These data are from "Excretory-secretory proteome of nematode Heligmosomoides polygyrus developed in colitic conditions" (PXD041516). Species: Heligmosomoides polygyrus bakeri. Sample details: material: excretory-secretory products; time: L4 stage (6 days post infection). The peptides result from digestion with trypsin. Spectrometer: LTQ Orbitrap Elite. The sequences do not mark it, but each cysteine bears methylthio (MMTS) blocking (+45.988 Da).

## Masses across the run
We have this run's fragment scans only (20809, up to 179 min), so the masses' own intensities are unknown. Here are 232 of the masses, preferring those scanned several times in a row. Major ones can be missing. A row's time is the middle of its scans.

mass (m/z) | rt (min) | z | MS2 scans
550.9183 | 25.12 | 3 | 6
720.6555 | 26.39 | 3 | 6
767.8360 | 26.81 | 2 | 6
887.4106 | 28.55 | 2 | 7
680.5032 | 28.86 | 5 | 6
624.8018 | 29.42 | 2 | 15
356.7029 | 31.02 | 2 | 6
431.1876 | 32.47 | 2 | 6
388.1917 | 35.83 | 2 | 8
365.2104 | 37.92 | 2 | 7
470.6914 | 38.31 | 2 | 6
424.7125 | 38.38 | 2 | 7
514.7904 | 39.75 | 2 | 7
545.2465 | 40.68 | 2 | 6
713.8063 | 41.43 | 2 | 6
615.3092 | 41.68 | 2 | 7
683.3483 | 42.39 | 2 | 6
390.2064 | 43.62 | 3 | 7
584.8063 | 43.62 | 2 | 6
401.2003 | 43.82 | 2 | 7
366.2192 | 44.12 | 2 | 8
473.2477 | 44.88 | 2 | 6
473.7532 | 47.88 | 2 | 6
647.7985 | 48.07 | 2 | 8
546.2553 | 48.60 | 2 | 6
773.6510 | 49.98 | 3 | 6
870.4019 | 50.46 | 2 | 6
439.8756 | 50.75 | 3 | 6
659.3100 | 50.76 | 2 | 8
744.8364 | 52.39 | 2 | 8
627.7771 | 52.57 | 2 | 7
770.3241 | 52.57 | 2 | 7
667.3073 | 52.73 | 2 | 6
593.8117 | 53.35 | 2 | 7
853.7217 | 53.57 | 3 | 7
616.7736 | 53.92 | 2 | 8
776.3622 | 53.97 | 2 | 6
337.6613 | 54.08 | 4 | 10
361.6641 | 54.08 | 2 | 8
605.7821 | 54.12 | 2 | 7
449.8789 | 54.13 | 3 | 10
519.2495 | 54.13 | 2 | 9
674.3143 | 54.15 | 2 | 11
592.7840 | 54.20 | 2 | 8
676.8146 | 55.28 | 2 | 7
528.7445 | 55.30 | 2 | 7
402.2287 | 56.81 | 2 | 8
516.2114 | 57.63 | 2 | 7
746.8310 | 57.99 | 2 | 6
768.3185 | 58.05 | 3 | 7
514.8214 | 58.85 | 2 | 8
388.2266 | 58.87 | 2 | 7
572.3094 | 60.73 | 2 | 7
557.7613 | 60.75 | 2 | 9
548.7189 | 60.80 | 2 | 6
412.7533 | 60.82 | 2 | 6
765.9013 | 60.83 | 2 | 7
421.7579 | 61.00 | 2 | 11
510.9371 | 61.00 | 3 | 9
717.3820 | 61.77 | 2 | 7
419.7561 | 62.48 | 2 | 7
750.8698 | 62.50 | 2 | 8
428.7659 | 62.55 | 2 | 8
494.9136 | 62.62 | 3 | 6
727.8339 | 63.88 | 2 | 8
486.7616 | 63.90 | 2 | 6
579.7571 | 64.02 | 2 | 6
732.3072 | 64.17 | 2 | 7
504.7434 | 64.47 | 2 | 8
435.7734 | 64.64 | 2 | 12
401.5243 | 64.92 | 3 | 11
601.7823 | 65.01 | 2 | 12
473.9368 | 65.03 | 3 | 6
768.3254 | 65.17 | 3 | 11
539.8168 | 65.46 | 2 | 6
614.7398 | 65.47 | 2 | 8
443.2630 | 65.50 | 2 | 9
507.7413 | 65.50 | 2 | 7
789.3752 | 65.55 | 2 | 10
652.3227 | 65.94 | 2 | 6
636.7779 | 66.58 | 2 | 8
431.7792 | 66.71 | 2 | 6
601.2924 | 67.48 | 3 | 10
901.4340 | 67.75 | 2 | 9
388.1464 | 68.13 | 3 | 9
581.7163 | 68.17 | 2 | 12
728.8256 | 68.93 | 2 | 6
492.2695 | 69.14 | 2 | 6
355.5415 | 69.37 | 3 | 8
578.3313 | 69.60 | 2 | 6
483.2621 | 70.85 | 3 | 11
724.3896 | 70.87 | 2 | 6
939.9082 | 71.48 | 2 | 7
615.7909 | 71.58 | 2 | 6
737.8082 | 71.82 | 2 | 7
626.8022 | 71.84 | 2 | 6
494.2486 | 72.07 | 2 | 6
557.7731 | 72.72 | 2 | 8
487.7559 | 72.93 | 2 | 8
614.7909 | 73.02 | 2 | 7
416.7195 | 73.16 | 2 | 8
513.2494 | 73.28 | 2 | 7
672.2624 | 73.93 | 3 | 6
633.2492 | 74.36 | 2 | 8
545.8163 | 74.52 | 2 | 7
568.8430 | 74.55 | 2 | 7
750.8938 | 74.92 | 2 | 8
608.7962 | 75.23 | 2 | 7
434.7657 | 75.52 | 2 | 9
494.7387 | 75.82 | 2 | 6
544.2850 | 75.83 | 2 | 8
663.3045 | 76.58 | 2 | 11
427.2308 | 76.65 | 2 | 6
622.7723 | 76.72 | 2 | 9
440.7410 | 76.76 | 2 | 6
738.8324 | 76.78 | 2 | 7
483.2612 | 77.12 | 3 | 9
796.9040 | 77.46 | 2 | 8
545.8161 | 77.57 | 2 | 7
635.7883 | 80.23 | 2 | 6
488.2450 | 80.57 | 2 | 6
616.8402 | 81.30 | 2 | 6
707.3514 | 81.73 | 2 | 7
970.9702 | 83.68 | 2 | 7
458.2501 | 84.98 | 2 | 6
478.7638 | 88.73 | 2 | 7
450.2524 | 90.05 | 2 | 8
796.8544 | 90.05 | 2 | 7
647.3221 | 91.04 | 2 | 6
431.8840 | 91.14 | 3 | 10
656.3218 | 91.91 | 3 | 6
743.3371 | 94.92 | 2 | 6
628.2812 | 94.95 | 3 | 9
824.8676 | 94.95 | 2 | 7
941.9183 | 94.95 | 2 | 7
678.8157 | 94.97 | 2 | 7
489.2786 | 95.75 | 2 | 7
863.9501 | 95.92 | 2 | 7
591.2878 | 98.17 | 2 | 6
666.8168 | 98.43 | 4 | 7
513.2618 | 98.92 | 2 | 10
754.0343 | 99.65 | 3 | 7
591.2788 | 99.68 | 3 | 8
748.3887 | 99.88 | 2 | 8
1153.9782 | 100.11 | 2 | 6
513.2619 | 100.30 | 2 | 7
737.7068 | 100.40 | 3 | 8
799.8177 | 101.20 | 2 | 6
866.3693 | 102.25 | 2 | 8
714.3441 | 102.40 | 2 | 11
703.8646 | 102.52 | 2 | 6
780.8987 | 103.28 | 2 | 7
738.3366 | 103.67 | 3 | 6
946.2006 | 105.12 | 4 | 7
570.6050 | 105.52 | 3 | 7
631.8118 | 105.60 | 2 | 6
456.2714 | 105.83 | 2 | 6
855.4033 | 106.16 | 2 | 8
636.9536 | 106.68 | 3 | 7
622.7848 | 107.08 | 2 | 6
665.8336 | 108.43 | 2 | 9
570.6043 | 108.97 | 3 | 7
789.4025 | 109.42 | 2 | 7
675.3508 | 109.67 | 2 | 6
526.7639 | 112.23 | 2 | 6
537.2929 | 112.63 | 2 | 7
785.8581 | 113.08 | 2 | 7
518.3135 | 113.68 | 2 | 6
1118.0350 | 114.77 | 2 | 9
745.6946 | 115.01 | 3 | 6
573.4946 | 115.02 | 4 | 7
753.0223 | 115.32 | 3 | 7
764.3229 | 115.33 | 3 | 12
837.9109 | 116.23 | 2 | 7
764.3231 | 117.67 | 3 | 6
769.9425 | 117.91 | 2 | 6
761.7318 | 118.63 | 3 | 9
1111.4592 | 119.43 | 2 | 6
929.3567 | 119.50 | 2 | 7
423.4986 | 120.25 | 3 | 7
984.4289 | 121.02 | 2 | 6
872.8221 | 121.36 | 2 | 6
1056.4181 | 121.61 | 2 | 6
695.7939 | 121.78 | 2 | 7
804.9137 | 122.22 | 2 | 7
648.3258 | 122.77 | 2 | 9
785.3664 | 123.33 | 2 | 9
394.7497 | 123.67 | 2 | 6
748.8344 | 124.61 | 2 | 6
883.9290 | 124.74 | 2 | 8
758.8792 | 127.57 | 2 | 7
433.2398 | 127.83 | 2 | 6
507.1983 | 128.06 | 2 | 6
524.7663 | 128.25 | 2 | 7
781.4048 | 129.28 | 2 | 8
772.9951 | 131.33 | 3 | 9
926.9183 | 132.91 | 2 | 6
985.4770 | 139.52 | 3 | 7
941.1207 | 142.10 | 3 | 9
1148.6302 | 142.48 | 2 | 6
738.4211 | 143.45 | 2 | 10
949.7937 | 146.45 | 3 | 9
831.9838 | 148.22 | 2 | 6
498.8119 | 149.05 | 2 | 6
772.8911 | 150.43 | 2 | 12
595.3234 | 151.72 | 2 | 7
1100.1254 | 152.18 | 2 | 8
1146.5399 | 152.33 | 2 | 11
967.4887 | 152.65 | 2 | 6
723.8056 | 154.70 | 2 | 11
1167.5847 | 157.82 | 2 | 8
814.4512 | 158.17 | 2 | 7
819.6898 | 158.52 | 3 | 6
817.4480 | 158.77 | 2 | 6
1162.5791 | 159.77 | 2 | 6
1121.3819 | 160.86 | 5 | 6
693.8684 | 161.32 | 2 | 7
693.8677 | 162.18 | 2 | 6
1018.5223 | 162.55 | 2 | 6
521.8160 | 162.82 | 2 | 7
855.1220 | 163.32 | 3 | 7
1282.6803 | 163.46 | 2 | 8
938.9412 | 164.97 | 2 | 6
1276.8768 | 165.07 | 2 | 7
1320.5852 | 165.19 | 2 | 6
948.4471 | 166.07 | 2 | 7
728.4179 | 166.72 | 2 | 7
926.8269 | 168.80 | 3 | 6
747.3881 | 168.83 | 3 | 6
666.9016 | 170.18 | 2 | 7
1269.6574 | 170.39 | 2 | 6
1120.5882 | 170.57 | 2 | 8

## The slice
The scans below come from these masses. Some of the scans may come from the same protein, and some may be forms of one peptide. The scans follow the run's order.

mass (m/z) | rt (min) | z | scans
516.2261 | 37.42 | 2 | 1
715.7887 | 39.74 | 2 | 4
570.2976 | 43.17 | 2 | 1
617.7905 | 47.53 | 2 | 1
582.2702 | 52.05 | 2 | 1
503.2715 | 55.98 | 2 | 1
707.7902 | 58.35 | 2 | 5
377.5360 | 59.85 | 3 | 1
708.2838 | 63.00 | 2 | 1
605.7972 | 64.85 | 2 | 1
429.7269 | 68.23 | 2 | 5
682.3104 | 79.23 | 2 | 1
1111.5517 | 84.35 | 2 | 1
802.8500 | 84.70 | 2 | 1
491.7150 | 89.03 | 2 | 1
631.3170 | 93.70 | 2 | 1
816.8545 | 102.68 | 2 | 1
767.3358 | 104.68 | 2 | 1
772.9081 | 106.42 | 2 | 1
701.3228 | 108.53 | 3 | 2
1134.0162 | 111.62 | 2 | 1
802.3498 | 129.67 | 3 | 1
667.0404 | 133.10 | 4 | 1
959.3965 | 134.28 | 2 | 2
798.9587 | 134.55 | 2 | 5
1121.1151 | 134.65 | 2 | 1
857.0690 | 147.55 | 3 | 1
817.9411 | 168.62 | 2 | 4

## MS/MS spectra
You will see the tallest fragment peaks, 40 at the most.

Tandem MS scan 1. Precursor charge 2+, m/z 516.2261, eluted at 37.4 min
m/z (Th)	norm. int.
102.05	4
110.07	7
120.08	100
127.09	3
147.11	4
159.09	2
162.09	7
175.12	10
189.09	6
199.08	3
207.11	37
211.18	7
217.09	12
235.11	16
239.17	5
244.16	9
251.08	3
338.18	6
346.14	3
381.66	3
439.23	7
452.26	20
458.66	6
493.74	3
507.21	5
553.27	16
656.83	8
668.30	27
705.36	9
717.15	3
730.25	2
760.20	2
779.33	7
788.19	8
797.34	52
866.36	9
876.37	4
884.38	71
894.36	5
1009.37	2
Interpretation: FSEDNTYR (99%)
From: Transforming growth factor beta mimic 9 (A0A2P1IQ82)
Fragment annotation:
m/z 120.08: imm F
m/z 884.38: y7
m/z 797.34: y6
m/z 207.11: a2
m/z 668.30: y5
m/z 553.27: y4
m/z 235.11: b2
m/z 175.12: y1
m/z 866.36: y7-18
m/z 779.33: y6-18
m/z 439.23: y3
m/z 338.18: y2
m/z 102.05: imm E
m/z 346.14: b3-18

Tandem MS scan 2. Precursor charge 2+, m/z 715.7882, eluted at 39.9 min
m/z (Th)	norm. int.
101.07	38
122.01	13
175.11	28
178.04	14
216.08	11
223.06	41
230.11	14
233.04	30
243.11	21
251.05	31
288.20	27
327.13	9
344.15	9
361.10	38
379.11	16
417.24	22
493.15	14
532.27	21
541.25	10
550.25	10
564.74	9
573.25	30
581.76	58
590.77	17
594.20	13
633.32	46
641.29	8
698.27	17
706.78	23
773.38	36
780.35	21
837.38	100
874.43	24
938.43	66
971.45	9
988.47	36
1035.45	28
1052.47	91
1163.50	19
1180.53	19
Interpretation: CTQNTGM[Oxidation]TDELR (99%)
From: SCP domain-containing protein (HPBE_LOCUS4590, A0A3P8APZ8)
Fragment annotation:
m/z 837.38: y7
m/z 1052.47: y9
m/z 938.43: y8
m/z 581.76: y10-18^2
m/z 633.32: y5
m/z 223.06: a2
m/z 101.07: imm Q
m/z 361.10: b3-18
m/z 988.47: y9-64
m/z 773.38: y7-64
m/z 251.05: b2
m/z 233.04: b2-18
m/z 1035.45: y9-17
m/z 288.20: y2
m/z 874.43: y8-64
m/z 706.78: precursor-18^2
m/z 417.24: y3
m/z 532.27: y4
m/z 780.35: y6
m/z 243.11: QN internal
m/z 1180.53: y10
m/z 1163.50: y10-17
m/z 590.77: y10^2
m/z 379.11: b3
m/z 230.11: TQ internal
m/z 493.15: b4
m/z 122.01: a1
m/z 594.20: b5
m/z 641.29: y11^2

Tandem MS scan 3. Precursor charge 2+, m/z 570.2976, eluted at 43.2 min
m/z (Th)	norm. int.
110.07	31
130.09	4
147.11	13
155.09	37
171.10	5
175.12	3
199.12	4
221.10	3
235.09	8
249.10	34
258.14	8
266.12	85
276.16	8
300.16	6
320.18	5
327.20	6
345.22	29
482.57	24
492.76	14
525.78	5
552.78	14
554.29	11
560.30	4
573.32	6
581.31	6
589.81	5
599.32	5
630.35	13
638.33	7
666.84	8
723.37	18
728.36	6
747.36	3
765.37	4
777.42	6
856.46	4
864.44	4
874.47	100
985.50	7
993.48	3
Interpretation: HQPFGPTVEK (99%)
From: Rab GDP dissociation inhibitor (HPBE_LOCUS9202, A0A183FNT2)
Fragment annotation:
m/z 874.47: y8
m/z 266.12: b2
m/z 249.10: b2-17
m/z 110.07: imm H
m/z 492.76: y9-18^2
m/z 147.11: y1
m/z 630.35: y6
m/z 276.16: y2
m/z 258.14: y2-18
m/z 985.50: y9-17
m/z 573.32: y5
m/z 777.42: y7
m/z 599.32: PFGPTV internal
m/z 130.09: y1-17
m/z 864.44: b8
m/z 856.46: y8-18
m/z 765.37: b7
m/z 993.48: b9
m/z 747.36: b7-18

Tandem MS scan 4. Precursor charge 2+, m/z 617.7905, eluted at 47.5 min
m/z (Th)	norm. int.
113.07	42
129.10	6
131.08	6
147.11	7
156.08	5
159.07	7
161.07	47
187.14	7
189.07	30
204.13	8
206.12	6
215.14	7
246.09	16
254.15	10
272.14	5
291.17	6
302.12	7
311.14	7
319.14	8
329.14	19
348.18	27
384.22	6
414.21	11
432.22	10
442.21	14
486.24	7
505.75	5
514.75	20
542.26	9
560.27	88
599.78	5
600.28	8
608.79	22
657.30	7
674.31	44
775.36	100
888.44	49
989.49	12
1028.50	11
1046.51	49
Interpretation: GMGTLTNPDGSGK (99%)
From: Transforming growth factor beta mimic 9 (A0A2P1IQ82)
Fragment annotation:
m/z 775.36: y8
m/z 560.27: y6
m/z 1046.51: y11
m/z 888.44: y9
m/z 161.07: a2
m/z 674.31: y7
m/z 189.07: b2
m/z 608.79: precursor-18^2
m/z 514.75: y11-18^2
m/z 246.09: b3
m/z 442.21: b5-18
m/z 989.49: y10
m/z 1028.50: y11-18
m/z 542.26: y6-18
m/z 204.13: y2
m/z 486.24: y10-18^2
m/z 291.17: y3

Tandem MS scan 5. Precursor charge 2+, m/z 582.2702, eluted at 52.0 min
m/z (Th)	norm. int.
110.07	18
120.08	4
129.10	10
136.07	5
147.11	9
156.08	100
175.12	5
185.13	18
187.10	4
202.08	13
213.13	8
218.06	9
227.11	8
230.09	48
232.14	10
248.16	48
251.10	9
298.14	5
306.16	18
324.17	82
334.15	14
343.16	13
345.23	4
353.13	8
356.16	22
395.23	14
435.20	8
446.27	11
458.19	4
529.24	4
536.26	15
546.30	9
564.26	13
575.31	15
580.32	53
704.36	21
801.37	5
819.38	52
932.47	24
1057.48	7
Interpretation: NDLDEETIGR with an M+2 precursor (85%) or N[Deamidated]DLDEETIGR with an M+1 precursor (5%)
From: Intermediate filament tail domain protein (HPBE_LOCUS4681, A0A3P7YBG6)
Fragment annotation for the first candidate:
m/z 819.38: y7
m/z 932.47: y8
m/z 704.36: y6
m/z 575.31: y5
m/z 202.08: a2
m/z 343.16: b3
m/z 446.27: y4
m/z 232.14: y2
m/z 801.37: y7-18
m/z 175.12: y1
m/z 345.23: y3
m/z 458.19: b4

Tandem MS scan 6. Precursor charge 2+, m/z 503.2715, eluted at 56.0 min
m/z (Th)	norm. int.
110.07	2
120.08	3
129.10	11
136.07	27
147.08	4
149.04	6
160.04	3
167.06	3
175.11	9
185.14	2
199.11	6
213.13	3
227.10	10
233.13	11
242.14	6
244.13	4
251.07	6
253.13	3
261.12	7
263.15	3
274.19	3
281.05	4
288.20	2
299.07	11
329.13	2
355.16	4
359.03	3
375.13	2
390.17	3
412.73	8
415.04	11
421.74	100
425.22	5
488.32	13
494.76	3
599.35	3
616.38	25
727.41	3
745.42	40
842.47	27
Interpretation: YPEQTLVR (90%)
From: Transforming growth factor beta mimic 9 (A0A2P1IQ82)
Fragment annotation:
m/z 421.74: y7^2
m/z 745.42: y6
m/z 842.47: y7
m/z 136.07: imm Y
m/z 616.38: y5
m/z 488.32: y4
m/z 233.13: a2
m/z 227.10: PE internal
m/z 412.73: y7-18^2
m/z 261.12: b2
m/z 355.16: PEQ internal
m/z 727.41: y6-18
m/z 274.19: y2
m/z 494.76: precursor-17^2
m/z 390.17: b3
m/z 599.35: y5-17

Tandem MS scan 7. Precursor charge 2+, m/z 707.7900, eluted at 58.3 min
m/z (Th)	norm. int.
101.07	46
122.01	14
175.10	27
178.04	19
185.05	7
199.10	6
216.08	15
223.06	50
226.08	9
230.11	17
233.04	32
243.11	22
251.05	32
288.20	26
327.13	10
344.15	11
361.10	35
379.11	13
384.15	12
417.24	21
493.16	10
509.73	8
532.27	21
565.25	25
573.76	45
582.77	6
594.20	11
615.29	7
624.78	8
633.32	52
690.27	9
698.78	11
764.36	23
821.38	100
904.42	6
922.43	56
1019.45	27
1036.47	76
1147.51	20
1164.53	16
Compared with scan 2, the neutral mass is about 16.00 Da lighter. The peaks in common include scan 2's b2, b3, b4, b5, y2, y3, y4 and y5. Shifted by that mass: scan 2's y6 to 764.36, y7 to 821.38, y8 to 922.43, y9 to 1036.47, y10 to 1164.53.
Interpretation: CTQNTGMTDELR (99%)
From: SCP domain-containing protein (HPBE_LOCUS4590, A0A3P8APZ8)
Fragment annotation:
m/z 821.38: y7
m/z 1036.47: y9
m/z 922.43: y8
m/z 633.32: y5
m/z 223.06: a2
m/z 101.07: imm Q
m/z 573.76: y10-18^2
m/z 361.10: b3-18
m/z 251.05: b2
m/z 233.04: b2-18
m/z 1019.45: y9-17
m/z 288.20: y2
m/z 764.36: y6
m/z 243.11: QN internal
m/z 417.24: y3
m/z 532.27: y4
m/z 1147.51: y10-17
m/z 230.11: TQ internal
m/z 1164.53: y10
m/z 122.01: a1
m/z 379.11: b3
m/z 698.78: precursor-18^2
m/z 594.20: b5
m/z 493.16: b4
m/z 624.78: y11-17^2
m/z 509.73: y9-18^2
m/z 582.77: y10^2
m/z 904.42: y8-18

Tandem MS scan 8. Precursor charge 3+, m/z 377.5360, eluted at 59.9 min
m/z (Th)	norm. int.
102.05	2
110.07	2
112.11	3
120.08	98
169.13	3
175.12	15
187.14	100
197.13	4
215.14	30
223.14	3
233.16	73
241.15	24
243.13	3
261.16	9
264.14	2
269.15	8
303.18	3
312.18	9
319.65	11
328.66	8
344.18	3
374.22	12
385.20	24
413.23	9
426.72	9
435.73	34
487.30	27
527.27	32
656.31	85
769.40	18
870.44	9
Interpretation: FITLENTHR (99%)
From: Intermediate filament tail domain protein (HPBE_LOCUS4681, A0A3P7YBG6)
Fragment annotation:
m/z 187.14: IT-28 internal
m/z 120.08: imm F
m/z 656.31: y5
m/z 233.16: a2
m/z 435.73: y7^2
m/z 527.27: y4
m/z 215.14: IT internal
m/z 385.20: y6^2
m/z 769.40: y6
m/z 175.12: y1
m/z 319.65: y5-18^2
m/z 413.23: y3
m/z 261.16: b2
m/z 426.72: y7-18^2
m/z 870.44: y7
m/z 312.18: y2
m/z 328.66: y5^2
m/z 197.13: IT-18 internal
m/z 243.13: LE internal
m/z 344.18: TLE internal
m/z 110.07: imm H
m/z 102.05: imm E
m/z 264.14: y4^2

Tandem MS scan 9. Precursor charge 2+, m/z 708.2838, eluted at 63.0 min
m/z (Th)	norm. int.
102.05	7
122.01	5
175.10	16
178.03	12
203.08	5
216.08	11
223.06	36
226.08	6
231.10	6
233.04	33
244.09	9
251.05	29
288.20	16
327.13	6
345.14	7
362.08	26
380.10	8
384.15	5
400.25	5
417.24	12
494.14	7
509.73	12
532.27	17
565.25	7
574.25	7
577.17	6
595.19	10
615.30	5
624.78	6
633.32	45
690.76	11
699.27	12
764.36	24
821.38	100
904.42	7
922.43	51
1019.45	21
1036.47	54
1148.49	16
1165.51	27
Against scan 7, this peptide measures about 0.99 Da heavier. Shared peaks include scan 7's b2, y2, y3, y5, y6, y7, y8 and y9. Moved by the same mass: that scan's b3 to 380.10, b4 to 494.14, b5 to 595.19, y10 to 1165.51.
Interpretation: CTQ[Deamidated]NTGMTDELR (99%)
From: SCP domain-containing protein (HPBE_LOCUS4590, A0A3P8APZ8)
Fragment annotation:
m/z 821.38: y7
m/z 1036.47: y9
m/z 922.43: y8
m/z 633.32: y5
m/z 223.06: a2
m/z 233.04: b2-18
m/z 251.05: b2
m/z 1165.51: y10
m/z 362.08: b3-18
m/z 764.36: y6
m/z 1019.45: y9-17
m/z 1148.49: y10-17
m/z 288.20: y2
m/z 699.27: precursor-18^2
m/z 509.73: y9-18^2
m/z 417.24: y3
m/z 595.19: b5
m/z 244.09: Q[Deamidated]N internal
m/z 380.10: b3
m/z 345.14: TQ[Deamidated]N internal
m/z 102.05: imm E
m/z 574.25: y10-18^2
m/z 494.14: b4
m/z 904.42: y8-18
m/z 624.78: y11-18^2
m/z 327.13: TQ[Deamidated]N-18 internal
m/z 231.10: TQ[Deamidated] internal
m/z 577.17: b5-18
m/z 122.01: a1

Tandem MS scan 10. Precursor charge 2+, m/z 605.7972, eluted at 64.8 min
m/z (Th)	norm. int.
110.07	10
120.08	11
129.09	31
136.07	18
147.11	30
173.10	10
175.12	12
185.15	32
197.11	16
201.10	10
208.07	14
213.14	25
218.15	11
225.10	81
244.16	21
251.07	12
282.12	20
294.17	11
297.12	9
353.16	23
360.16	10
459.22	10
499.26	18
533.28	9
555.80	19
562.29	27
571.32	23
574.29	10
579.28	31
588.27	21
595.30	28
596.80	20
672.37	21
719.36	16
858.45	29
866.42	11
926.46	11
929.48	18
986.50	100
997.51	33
Interpretation: SHGAWTPELGR (90%)
From: Sushi domain-containing protein (HPBE_LOCUS9434, A0A183FPB0)
Fragment annotation:
m/z 986.50: y9
m/z 225.10: b2
m/z 858.45: y7
m/z 562.29: y10^2
m/z 571.32: y5
m/z 353.16: b4
m/z 672.37: y6
m/z 282.12: b3
m/z 929.48: y8
m/z 175.12: y1
m/z 360.16: b7-18^2
m/z 110.07: imm H

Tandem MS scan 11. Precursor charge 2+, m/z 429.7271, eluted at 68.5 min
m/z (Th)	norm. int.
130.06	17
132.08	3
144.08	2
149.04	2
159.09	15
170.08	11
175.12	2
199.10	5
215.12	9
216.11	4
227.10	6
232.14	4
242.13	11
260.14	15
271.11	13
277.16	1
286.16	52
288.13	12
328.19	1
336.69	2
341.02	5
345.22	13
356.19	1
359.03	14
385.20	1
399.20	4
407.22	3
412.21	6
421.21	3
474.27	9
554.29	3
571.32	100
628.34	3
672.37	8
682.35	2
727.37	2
Compared with scan 10, the neutral mass is about 352.14 Da lighter. Recurring here: scan 10's y1, y5 and y6.
Interpretation: WTPELGR (99%)
From: Sushi domain-containing protein (HPBE_LOCUS9434, A0A183FPB0)
Fragment annotation:
m/z 571.32: y5
m/z 286.16: y5^2
m/z 260.14: a2
m/z 159.09: imm W
m/z 345.22: y3
m/z 288.13: b2
m/z 474.27: y4
m/z 215.12: y2-17
m/z 672.37: y6
m/z 232.14: y2
m/z 421.21: precursor-17^2
m/z 554.29: y5-17
m/z 336.69: y6^2
m/z 175.12: y1
m/z 277.16: y5-18^2
m/z 328.19: y3-17

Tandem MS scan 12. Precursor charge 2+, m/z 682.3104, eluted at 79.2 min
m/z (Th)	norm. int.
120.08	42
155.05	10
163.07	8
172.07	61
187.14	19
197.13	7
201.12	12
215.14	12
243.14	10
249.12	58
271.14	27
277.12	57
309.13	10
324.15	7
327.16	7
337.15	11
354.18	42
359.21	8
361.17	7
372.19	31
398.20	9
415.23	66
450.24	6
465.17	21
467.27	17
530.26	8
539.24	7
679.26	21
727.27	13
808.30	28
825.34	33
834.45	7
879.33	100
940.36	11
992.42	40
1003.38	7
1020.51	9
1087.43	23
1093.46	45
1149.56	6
Interpretation: GNVTIAECDPNGK (90%)
From: Intermediate filament tail domain protein (HPBE_LOCUS4681, A0A3P7YBG6)
Fragment annotation:
m/z 879.33: y8
m/z 415.23: y4
m/z 172.07: b2
m/z 1093.46: y10
m/z 354.18: b4-18
m/z 992.42: y9
m/z 372.19: b4
m/z 808.30: y7
m/z 271.14: b3
m/z 467.27: b5-18
m/z 215.14: TI internal
m/z 243.14: a3
m/z 398.20: y4-17
m/z 530.26: y5
m/z 197.13: TI-18 internal

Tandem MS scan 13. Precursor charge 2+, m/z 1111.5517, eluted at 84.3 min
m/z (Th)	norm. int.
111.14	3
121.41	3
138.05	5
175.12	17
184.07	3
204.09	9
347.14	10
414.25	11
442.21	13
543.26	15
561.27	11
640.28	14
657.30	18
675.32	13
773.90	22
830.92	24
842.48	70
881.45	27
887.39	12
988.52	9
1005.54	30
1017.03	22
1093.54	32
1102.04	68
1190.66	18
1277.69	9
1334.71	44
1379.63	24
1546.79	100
Interpretation: GMGTLTNPDGSGKYPEQTLVR with an M+1 precursor (99%)
From: Transforming growth factor beta mimic 9 (A0A2P1IQ82)
Fragment annotation:
m/z 1546.79: y14
m/z 842.48: y7
m/z 1102.04: precursor-18^2
m/z 1334.71: y12
m/z 1005.54: y8
m/z 881.45: y16^2
m/z 830.92: y15^2
m/z 1379.63: b14
m/z 773.90: y14^2
m/z 1017.03: y19^2
m/z 657.30: b7-18
m/z 1190.66: y10
m/z 175.12: y1
m/z 543.26: b6-18
m/z 442.21: b5-18
m/z 675.32: b7
m/z 887.39: b9
m/z 561.27: b6
m/z 347.14: b4
m/z 1277.69: y11
m/z 988.52: y18^2

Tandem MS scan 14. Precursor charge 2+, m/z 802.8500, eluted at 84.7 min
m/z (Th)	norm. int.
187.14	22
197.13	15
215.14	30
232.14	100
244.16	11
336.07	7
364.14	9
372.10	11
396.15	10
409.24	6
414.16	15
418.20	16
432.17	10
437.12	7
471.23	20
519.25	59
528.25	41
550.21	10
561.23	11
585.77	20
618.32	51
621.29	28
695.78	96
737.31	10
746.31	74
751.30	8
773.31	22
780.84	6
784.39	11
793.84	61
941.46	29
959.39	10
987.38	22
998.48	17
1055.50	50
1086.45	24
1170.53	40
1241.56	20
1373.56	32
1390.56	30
Interpretation: LTCADGGHWVTADGR (99%)
From: Transforming growth factor beta mimic 9 (A0A2P1IQ82)
Fragment annotation:
m/z 232.14: y2
m/z 695.78: y13^2
m/z 746.31: y14^2
m/z 793.84: precursor-18^2
m/z 519.25: y5
m/z 618.32: y6
m/z 1055.50: y10
m/z 528.25: y10^2
m/z 1170.53: y11
m/z 1373.56: b13
m/z 215.14: b2
m/z 1390.56: y13
m/z 941.46: y8
m/z 621.29: y12^2
m/z 1086.45: b10
m/z 987.38: b9
m/z 187.14: a2
m/z 471.23: y8^2
m/z 1241.56: y12
m/z 585.77: y11^2
m/z 998.48: y9
m/z 418.20: y4
m/z 197.13: b2-18
m/z 959.39: a9
m/z 737.31: y14-18^2
m/z 364.14: b3
m/z 336.07: CAD internal
m/z 437.12: TCAD internal

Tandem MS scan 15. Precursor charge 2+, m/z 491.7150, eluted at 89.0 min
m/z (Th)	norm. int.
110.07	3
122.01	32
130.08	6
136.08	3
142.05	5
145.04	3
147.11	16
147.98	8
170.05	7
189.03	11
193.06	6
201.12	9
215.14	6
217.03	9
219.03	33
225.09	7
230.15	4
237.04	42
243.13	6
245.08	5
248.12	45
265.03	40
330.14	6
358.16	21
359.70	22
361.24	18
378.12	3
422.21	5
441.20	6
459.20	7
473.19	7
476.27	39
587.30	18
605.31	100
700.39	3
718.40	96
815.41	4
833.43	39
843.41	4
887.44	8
Interpretation: CDIEDLTK (99%)
From: Sushi domain-containing protein (HPBE_LOCUS9434, A0A183FPB0)
Fragment annotation:
m/z 605.31: y5
m/z 718.40: y6
m/z 265.03: b2
m/z 476.27: y4
m/z 833.43: y7
m/z 122.01: a1
m/z 359.70: y6^2
m/z 358.16: DIE internal
m/z 361.24: y3
m/z 587.30: y5-18
m/z 243.13: IE internal
m/z 215.14: LT internal
m/z 245.08: ED internal
m/z 815.41: y7-18
m/z 230.15: y2-18
m/z 700.39: y6-18
m/z 378.12: b3

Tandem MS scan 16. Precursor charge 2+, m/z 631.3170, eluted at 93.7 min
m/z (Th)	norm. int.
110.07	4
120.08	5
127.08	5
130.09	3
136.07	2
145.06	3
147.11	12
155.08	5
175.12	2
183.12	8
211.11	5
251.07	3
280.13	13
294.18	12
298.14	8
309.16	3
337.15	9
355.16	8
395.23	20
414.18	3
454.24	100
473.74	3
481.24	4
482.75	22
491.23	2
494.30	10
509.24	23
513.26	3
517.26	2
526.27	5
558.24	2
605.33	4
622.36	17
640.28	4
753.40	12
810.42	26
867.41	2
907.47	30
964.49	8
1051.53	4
Interpretation: [Gln->pyro-Glu]-QVSGPGMQVTFK (99%)
From: SCP domain-containing protein (HPBE_LOCUS4590, A0A3P8APZ8)
Fragment annotation:
m/z 454.24: y8^2
m/z 907.47: y8
m/z 810.42: y7
m/z 509.24: b6
m/z 482.75: y9^2
m/z 395.23: y3
m/z 622.36: y5
m/z 280.13: b3-18
m/z 753.40: y6
m/z 147.11: y1
m/z 294.18: y2
m/z 494.30: y4
m/z 337.15: b4-18
m/z 298.14: b3
m/z 964.49: y9
m/z 355.16: b4
m/z 526.27: y10^2
m/z 120.08: imm F
m/z 605.33: y5-17
m/z 640.28: b7
m/z 1051.53: y10
m/z 481.24: a6
m/z 130.09: y1-17
m/z 473.74: y9-18^2
m/z 414.18: PGMQ internal
m/z 145.06: SG internal
m/z 867.41: b9
m/z 491.23: b6-18
m/z 517.26: y10-18^2

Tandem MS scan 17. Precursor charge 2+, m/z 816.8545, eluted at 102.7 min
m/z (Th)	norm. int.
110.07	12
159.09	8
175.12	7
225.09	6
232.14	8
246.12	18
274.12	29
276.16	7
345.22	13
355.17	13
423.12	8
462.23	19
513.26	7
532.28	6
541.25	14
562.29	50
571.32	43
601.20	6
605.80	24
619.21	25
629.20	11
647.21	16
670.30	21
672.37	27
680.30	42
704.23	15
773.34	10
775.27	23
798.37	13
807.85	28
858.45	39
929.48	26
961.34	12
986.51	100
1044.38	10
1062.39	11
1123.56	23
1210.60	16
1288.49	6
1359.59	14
Relative to scan 10, the neutral mass is about 422.11 Da heavier. Shared peaks include scan 10's y1, y5, y6, y7, y8, y9 and y10^2. Moved by the same mass: scan 10's b2 to 647.21 (b5 here), b3 to 704.23 (b6 here), b4 to 775.27 (b7 here).
Interpretation: SWCSHGAWTPELGR (99%)
From: Sushi domain-containing protein (HPBE_LOCUS9434, A0A183FPB0)
Fragment annotation:
m/z 986.51: y9
m/z 562.29: y10^2
m/z 571.32: y5
m/z 680.30: y12^2
m/z 858.45: y7
m/z 274.12: b2
m/z 807.85: precursor-18^2
m/z 672.37: y6
m/z 929.48: y8
m/z 619.21: a5
m/z 605.80: y11^2
m/z 775.27: b7
m/z 1123.56: y10
m/z 246.12: a2
m/z 647.21: b5
m/z 1210.60: y11
m/z 704.23: b6
m/z 1359.59: y12
m/z 345.22: y3
m/z 961.34: b8
m/z 110.07: imm H
m/z 629.20: b5-18
m/z 1062.39: b9
m/z 773.34: y13^2
m/z 1044.38: b9-18
m/z 423.12: b3
m/z 232.14: y2
m/z 159.09: imm W
m/z 175.12: y1
m/z 1288.49: b11

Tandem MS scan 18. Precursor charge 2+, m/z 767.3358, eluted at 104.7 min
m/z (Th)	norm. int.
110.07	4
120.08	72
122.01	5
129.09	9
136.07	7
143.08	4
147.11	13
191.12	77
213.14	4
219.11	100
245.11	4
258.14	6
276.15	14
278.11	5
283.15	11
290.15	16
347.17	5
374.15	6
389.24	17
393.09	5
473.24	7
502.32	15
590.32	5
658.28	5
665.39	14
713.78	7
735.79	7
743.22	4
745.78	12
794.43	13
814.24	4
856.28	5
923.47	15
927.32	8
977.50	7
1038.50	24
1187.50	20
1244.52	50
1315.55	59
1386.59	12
Interpretation: FAAGCDEEYLLEK (99%)
From: Transforming growth factor beta mimic 9 (A0A2P1IQ82)
Fragment annotation:
m/z 219.11: b2
m/z 191.12: a2
m/z 120.08: imm F
m/z 1315.55: y11
m/z 1244.52: y10
m/z 1038.50: y8
m/z 1187.50: y9
m/z 389.24: y3
m/z 290.15: b3
m/z 923.47: y7
m/z 502.32: y4
m/z 665.39: y5
m/z 794.43: y6
m/z 147.11: y1
m/z 1386.59: y12
m/z 136.07: imm Y
m/z 258.14: y2-18
m/z 393.09: AGCD internal
m/z 658.28: y11^2
m/z 347.17: b4
m/z 143.08: AA internal

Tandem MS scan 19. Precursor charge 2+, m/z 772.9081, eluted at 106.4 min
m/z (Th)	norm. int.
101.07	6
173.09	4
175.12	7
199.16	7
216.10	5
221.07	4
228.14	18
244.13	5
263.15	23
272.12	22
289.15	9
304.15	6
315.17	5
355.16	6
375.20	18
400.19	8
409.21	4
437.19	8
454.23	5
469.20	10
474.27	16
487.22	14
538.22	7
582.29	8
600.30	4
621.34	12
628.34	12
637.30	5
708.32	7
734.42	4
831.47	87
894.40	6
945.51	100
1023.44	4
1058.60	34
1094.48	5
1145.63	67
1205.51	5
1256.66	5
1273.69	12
Interpretation: GDVQSINPLFVAER (99%)
From: Radical SAM protein (HPBE_LOCUS16503, A0A183G4P0)
Fragment annotation:
m/z 945.51: y8
m/z 831.47: y7
m/z 1145.63: y10
m/z 1058.60: y9
m/z 272.12: b3
m/z 375.20: y3
m/z 228.14: VQ internal
m/z 474.27: y4
m/z 487.22: b5
m/z 621.34: y5
m/z 628.34: y11-18^2
m/z 1273.69: y11
m/z 469.20: b5-18
m/z 400.19: b4
m/z 582.29: b6-18
m/z 175.12: y1
m/z 101.07: imm Q
m/z 244.13: a3
m/z 1256.66: y11-17
m/z 216.10: QS internal
m/z 315.17: VQS internal
m/z 734.42: y6
m/z 600.30: b6
Probable second peptide in the scan: ACTEAEWAVANCGK [z=2] - y7 708.32, y8 894.40, y9 1023.44, y10 1094.48

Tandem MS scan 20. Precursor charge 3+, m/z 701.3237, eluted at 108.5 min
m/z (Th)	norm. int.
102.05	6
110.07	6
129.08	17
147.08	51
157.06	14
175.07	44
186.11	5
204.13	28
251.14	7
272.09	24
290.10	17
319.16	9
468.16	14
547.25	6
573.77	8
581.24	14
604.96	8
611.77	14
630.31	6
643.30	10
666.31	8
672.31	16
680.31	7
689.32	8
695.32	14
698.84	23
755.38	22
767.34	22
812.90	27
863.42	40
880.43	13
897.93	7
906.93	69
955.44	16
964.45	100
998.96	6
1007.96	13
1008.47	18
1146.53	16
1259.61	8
Interpretation: none found

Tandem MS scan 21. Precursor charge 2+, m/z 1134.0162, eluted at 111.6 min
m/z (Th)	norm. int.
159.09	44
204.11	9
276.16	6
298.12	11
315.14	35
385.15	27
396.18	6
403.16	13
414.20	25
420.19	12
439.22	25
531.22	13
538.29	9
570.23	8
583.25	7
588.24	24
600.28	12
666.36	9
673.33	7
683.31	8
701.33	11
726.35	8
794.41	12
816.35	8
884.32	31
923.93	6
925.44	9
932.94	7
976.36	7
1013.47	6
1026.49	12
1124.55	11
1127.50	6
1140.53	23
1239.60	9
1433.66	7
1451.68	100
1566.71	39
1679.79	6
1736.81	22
Interpretation: DTWQGLDPDVNTMQQVYEK (99%)
From: Rab GDP dissociation inhibitor (HPBE_LOCUS9202, A0A183FNT2)
Fragment annotation:
m/z 1451.68: y12
m/z 159.09: imm W
m/z 1566.71: y13
m/z 315.14: WQ internal
m/z 385.15: b3-18
m/z 439.22: y3
m/z 414.20: QGLD internal
m/z 588.24: b5
m/z 1140.53: y9
m/z 1736.81: y15
m/z 531.22: b4
m/z 403.16: b3
m/z 1026.49: y8
m/z 794.41: y6
m/z 701.33: b6
m/z 538.29: y4
m/z 1239.60: y10
m/z 925.44: y7
m/z 683.31: b6-18
m/z 726.35: y12^2
m/z 816.35: b7
m/z 570.23: b5-18
m/z 932.94: y16^2
m/z 1433.66: y12-18
m/z 673.33: a6
m/z 276.16: y2
m/z 1127.50: b10
m/z 1679.79: y14
m/z 923.93: y16-18^2

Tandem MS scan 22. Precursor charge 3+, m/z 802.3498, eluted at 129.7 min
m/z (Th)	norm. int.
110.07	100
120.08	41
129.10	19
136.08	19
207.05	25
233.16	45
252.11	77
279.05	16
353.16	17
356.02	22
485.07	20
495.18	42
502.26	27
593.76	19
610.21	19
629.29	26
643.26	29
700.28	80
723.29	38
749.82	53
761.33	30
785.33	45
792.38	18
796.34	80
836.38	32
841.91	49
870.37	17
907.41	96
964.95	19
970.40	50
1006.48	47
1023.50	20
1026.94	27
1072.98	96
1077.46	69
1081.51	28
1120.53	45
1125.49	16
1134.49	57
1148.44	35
Interpretation: HNTIAEAFCDHNVAIIDGNCR (99%)
From: Sushi domain-containing protein (HPBE_LOCUS9434, A0A183FPB0)
Fragment annotation:
m/z 110.07: imm H
m/z 907.41: y8
m/z 700.28: b12^2
m/z 796.34: precursor-18^3
m/z 252.11: b2
m/z 1077.46: y19^2
m/z 1134.49: y20^2
m/z 749.82: b13^2
m/z 970.40: y17^2
m/z 1006.48: y9
m/z 785.33: b14^2
m/z 1120.53: y10
m/z 495.18: y4
m/z 120.08: imm F
m/z 723.29: y6
m/z 1148.44: b10
m/z 836.38: y7
m/z 643.26: b11^2
m/z 1026.94: y18^2
m/z 610.21: y5
m/z 870.37: y15^2
m/z 353.16: b3
m/z 1125.49: y20-18^2

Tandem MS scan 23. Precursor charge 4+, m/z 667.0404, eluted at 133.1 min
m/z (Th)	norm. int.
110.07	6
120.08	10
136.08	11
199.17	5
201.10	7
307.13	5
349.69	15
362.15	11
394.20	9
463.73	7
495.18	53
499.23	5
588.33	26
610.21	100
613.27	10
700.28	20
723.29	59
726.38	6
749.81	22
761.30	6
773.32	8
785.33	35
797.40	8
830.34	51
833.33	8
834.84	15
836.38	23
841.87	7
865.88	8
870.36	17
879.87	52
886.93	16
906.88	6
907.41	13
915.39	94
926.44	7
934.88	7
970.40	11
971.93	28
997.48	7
Against scan 22, the neutral mass is about 260.10 Da heavier. The peaks in common include scan 22's y4, y5, y6, y7, y8, y15^2 and y17^2. Shifted by that mass, divided by the ion's charge: that scan's b3 to 613.27 (b5 here), b11^2 to 773.32 (b13^2 here), b12^2 to 830.34 (b14^2 here), b13^2 to 879.87 (b15^2 here), b14^2 to 915.39 (b16^2 here).
Interpretation: YPHNTIAEAFCDHNVAIIDGNCR (99%)
From: Sushi domain-containing protein (HPBE_LOCUS9434, A0A183FPB0)
Fragment annotation:
m/z 610.21: y5
m/z 915.39: b16^2
m/z 723.29: y6
m/z 495.18: y4
m/z 879.87: b15^2
m/z 830.34: b14^2
m/z 971.93: b17^2
m/z 836.38: y7
m/z 870.36: y15^2
m/z 834.84: y14^2
m/z 907.41: y8
m/z 362.15: y6^2
m/z 136.08: imm Y
m/z 970.40: y17^2
m/z 613.27: b5
m/z 120.08: imm F
m/z 773.32: b13^2
m/z 797.40: b7
m/z 926.44: b8
m/z 934.88: y16^2
m/z 997.48: b9
m/z 463.73: b8^2
m/z 906.88: b16-17^2
m/z 110.07: imm H
m/z 761.30: y13^2

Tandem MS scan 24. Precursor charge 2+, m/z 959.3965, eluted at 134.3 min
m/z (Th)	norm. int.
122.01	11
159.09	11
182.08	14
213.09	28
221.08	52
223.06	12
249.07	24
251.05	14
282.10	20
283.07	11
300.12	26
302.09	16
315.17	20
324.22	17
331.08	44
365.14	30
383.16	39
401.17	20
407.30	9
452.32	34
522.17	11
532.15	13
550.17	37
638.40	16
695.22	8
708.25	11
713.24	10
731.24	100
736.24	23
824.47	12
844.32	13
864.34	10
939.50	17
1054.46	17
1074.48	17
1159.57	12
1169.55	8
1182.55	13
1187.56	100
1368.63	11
Interpretation: CVDGEWKPLLPDSTCY (99%)
From: Sushi domain-containing protein (HPBE_LOCUS9434, A0A183FPB0)
Fragment annotation:
m/z 731.24: y6
m/z 1187.56: b10
m/z 221.08: a2
m/z 331.08: y2
m/z 550.17: b5
m/z 213.09: PD internal
m/z 300.12: PDS internal
m/z 249.07: b2
m/z 736.24: b6
m/z 401.17: VDGE internal
m/z 1074.48: b9
m/z 1054.46: y9
m/z 251.05: TC internal
m/z 182.08: y1
m/z 844.32: y7
m/z 1182.55: y10
m/z 532.15: b5-18
m/z 1159.57: a10
m/z 522.17: a5
m/z 159.09: imm W
m/z 1368.63: y11
m/z 708.25: a6
m/z 122.01: a1
m/z 864.34: b7
m/z 1169.55: b10-18

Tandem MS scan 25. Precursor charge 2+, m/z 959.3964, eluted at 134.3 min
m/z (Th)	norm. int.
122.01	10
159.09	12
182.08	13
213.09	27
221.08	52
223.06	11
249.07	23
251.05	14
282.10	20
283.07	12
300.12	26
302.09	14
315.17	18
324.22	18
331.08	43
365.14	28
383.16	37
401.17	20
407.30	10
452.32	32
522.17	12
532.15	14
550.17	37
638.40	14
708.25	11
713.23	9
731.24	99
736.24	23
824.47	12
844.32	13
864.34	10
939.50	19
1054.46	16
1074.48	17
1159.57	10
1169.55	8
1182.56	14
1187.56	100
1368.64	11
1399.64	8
Same precursor as scan 24 and at about the same time. Recurring here: scan 24's b10, y1, y2, y6, y7, y9, y10 and y11.
Interpretation: CVDGEWKPLLPDSTCY (99%)
From: Sushi domain-containing protein (HPBE_LOCUS9434, A0A183FPB0)
Fragment annotation:
m/z 1187.56: b10
m/z 731.24: y6
m/z 221.08: a2
m/z 331.08: y2
m/z 550.17: b5
m/z 213.09: PD internal
m/z 300.12: PDS internal
m/z 249.07: b2
m/z 736.24: b6
m/z 401.17: VDGE internal
m/z 1074.48: b9
m/z 1054.46: y9
m/z 1182.56: y10
m/z 251.05: TC internal
m/z 532.15: b5-18
m/z 844.32: y7
m/z 182.08: y1
m/z 159.09: imm W
m/z 223.06: TC-28 internal
m/z 1368.64: y11
m/z 708.25: a6
m/z 122.01: a1
m/z 1159.57: a10
m/z 864.34: b7
m/z 713.23: y6-18
m/z 1169.55: b10-18
m/z 1399.64: b12

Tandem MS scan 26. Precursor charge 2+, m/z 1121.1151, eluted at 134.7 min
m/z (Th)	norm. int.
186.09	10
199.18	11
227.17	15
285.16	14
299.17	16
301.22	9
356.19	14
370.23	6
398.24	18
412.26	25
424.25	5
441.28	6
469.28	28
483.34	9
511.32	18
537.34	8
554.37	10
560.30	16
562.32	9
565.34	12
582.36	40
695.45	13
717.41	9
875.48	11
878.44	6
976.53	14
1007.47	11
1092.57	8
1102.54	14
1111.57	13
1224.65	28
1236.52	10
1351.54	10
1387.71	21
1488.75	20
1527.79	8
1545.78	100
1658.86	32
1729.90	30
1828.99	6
Interpretation: LIGQVAIGTYTFTSATQEIVK with an M+1 precursor (99%)
From: SCP domain-containing protein (HPBE_LOCUS4590, A0A3P8APZ8)
Fragment annotation:
m/z 1545.78: y14
m/z 582.36: b6
m/z 1658.86: y15
m/z 1729.90: y16
m/z 1224.65: y11
m/z 412.26: b4
m/z 1387.71: y12
m/z 1488.75: y13
m/z 511.32: b5
m/z 299.17: IGQ internal
m/z 227.17: b2
m/z 976.53: y9
m/z 285.16: GQV internal
m/z 356.19: GQVA internal
m/z 695.45: b7
m/z 565.34: b6-17
m/z 199.18: a2
m/z 875.48: y8
m/z 554.37: a6
m/z 186.09: GQ internal
m/z 717.41: y6

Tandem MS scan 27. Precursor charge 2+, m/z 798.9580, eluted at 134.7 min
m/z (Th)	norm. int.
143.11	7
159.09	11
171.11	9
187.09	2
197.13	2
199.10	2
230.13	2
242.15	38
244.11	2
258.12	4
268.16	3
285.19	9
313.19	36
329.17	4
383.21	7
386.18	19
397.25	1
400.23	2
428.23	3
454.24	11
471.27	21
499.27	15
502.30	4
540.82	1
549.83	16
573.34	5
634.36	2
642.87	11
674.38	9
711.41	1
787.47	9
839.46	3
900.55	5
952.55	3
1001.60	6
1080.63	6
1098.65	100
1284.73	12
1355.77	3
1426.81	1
Interpretation: GIAAWPTLLTANQLK (99%)
From: SCP domain-containing protein (HPBE_LOCUS4590, A0A3P8APZ8)
Fragment annotation:
m/z 1098.65: y10
m/z 242.15: b3
m/z 313.19: b4
m/z 471.27: a5
m/z 549.83: y10^2
m/z 499.27: b5
m/z 1284.73: y11
m/z 159.09: imm W
m/z 642.87: y11^2
m/z 674.38: y6
m/z 285.19: a4
m/z 171.11: b2
m/z 787.47: y7
m/z 1001.60: y9
m/z 1080.63: y10-18
m/z 900.55: y8
m/z 573.34: y5
m/z 502.30: y4
m/z 258.12: AW internal
m/z 1355.77: y12
m/z 634.36: y11-17^2
m/z 230.13: AW-28 internal
m/z 540.82: y10-18^2
m/z 1426.81: y13

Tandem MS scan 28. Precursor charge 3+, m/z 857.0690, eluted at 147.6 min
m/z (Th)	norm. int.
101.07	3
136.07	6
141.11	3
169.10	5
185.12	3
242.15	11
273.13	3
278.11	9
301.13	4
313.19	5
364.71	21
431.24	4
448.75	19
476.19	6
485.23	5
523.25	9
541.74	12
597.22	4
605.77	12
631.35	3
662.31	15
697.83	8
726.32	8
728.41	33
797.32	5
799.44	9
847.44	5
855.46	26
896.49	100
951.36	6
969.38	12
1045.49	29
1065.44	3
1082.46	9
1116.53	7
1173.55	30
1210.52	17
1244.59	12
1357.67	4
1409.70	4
Interpretation: YNCGLEATAIQLAGACPAPSIQAGR with an M+2 precursor (99%)
From: SCP domain-containing protein (HPBE_LOCUS4590, A0A3P8APZ8)
Fragment annotation:
m/z 896.49: y9
m/z 728.41: y7
m/z 1173.55: y12
m/z 1045.49: y10
m/z 364.71: y7^2
m/z 448.75: y9^2
m/z 1210.52: b11
m/z 969.38: b9
m/z 1244.59: y13
m/z 242.15: IQ internal
m/z 523.25: y10^2
m/z 1082.46: b10
m/z 799.44: y8
m/z 1116.53: y11
m/z 951.36: b9-18
m/z 136.07: imm Y
m/z 313.19: AIQ internal
m/z 169.10: PA internal
m/z 431.24: y4
m/z 1357.67: y14
m/z 101.07: imm Q
m/z 1065.44: b10-17
m/z 631.35: y6

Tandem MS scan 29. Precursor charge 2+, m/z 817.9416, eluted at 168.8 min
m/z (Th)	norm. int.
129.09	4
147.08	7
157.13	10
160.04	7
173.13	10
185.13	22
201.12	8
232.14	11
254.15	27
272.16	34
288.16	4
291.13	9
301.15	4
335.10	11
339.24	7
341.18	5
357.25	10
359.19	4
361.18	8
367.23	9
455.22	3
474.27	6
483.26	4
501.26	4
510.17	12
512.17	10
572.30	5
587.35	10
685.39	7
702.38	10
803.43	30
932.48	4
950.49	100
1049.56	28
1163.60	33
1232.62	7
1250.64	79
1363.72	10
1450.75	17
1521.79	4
Interpretation: none found

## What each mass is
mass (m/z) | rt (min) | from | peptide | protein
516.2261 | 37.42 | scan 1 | FSEDNTYR | Transforming growth factor beta mimic 9 (A0A2P1IQ82)
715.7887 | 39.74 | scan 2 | CTQNTGM[Oxidation]TDELR | SCP domain-containing protein (A0A3P8APZ8)
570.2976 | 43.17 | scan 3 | HQPFGPTVEK | Rab GDP dissociation inhibitor (A0A183FNT2)
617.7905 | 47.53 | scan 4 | GMGTLTNPDGSGK | Transforming growth factor beta mimic 9 (A0A2P1IQ82)
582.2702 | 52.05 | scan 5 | NDLDEETIGR with an M+2 precursor | Intermediate filament tail domain protein (A0A3P7YBG6)
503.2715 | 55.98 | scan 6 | YPEQTLVR | Transforming growth factor beta mimic 9 (A0A2P1IQ82)
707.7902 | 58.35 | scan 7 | CTQNTGMTDELR | SCP domain-containing protein (A0A3P8APZ8)
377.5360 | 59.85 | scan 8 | FITLENTHR | Intermediate filament tail domain protein (A0A3P7YBG6)
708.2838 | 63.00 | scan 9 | CTQ[Deamidated]NTGMTDELR | SCP domain-containing protein (A0A3P8APZ8)
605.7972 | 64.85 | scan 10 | SHGAWTPELGR | Sushi domain-containing protein (A0A183FPB0)
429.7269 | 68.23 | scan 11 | WTPELGR | Sushi domain-containing protein (A0A183FPB0)
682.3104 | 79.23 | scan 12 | GNVTIAECDPNGK | Intermediate filament tail domain protein (A0A3P7YBG6)
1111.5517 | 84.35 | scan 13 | GMGTLTNPDGSGKYPEQTLVR with an M+1 precursor | Transforming growth factor beta mimic 9 (A0A2P1IQ82)
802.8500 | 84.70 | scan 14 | LTCADGGHWVTADGR | Transforming growth factor beta mimic 9 (A0A2P1IQ82)
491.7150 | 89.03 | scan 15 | CDIEDLTK | Sushi domain-containing protein (A0A183FPB0)
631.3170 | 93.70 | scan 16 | [Gln->pyro-Glu]-QVSGPGMQVTFK | SCP domain-containing protein (A0A3P8APZ8)
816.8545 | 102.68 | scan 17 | SWCSHGAWTPELGR | Sushi domain-containing protein (A0A183FPB0)
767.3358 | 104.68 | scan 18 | FAAGCDEEYLLEK | Transforming growth factor beta mimic 9 (A0A2P1IQ82)
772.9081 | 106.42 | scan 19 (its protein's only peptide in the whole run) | GDVQSINPLFVAER | Radical SAM protein (A0A183G4P0) (rests on one peptide)
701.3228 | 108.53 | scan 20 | unknown | -
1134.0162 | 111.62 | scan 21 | DTWQGLDPDVNTMQQVYEK | Rab GDP dissociation inhibitor (A0A183FNT2)
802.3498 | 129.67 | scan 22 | HNTIAEAFCDHNVAIIDGNCR | Sushi domain-containing protein (A0A183FPB0)
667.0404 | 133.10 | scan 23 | YPHNTIAEAFCDHNVAIIDGNCR | Sushi domain-containing protein (A0A183FPB0)
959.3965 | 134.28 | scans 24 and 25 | CVDGEWKPLLPDSTCY | Sushi domain-containing protein (A0A183FPB0)
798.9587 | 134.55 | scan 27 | GIAAWPTLLTANQLK | SCP domain-containing protein (A0A3P8APZ8)
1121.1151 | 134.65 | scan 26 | LIGQVAIGTYTFTSATQEIVK with an M+1 precursor | SCP domain-containing protein (A0A3P8APZ8)
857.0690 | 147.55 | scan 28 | YNCGLEATAIQLAGACPAPSIQAGR with an M+2 precursor | SCP domain-containing protein (A0A3P8APZ8)
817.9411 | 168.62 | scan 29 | unknown | -

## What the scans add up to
- Scans 1, 4, 6, 13, 14 and 18: 6 peptides of Transforming growth factor beta mimic 9 (A0A2P1IQ82). These scans cover residues 123-143, 178-190, 206-213 and 232-246 of its 251 residues.
- Scans 2, 7, 9, 16, 26, 27 and 28: 5 peptides of SCP domain-containing protein (HPBE_LOCUS4590, A0A3P8APZ8). These scans cover residues 106-120, 221-232, 270-315 and 323-334 of its 410 residues.
- Scans 3 and 21: 2 peptides of Rab GDP dissociation inhibitor (HPBE_LOCUS9202, A0A183FNT2). These scans cover residues 157-175 and 199-208 of its 443 residues.
- Scans 5, 8 and 12: 3 peptides of Intermediate filament tail domain protein (HPBE_LOCUS4681, A0A3P7YBG6). These scans cover residues 182-191 and 427-448 of its 479 residues.
- Scans 10, 11, 15, 17, 22, 23, 24 and 25: 7 peptides of Sushi domain-containing protein (HPBE_LOCUS9434, A0A183FPB0). These scans cover residues 82-118, 123-130 and 176-191 of its 191 residues.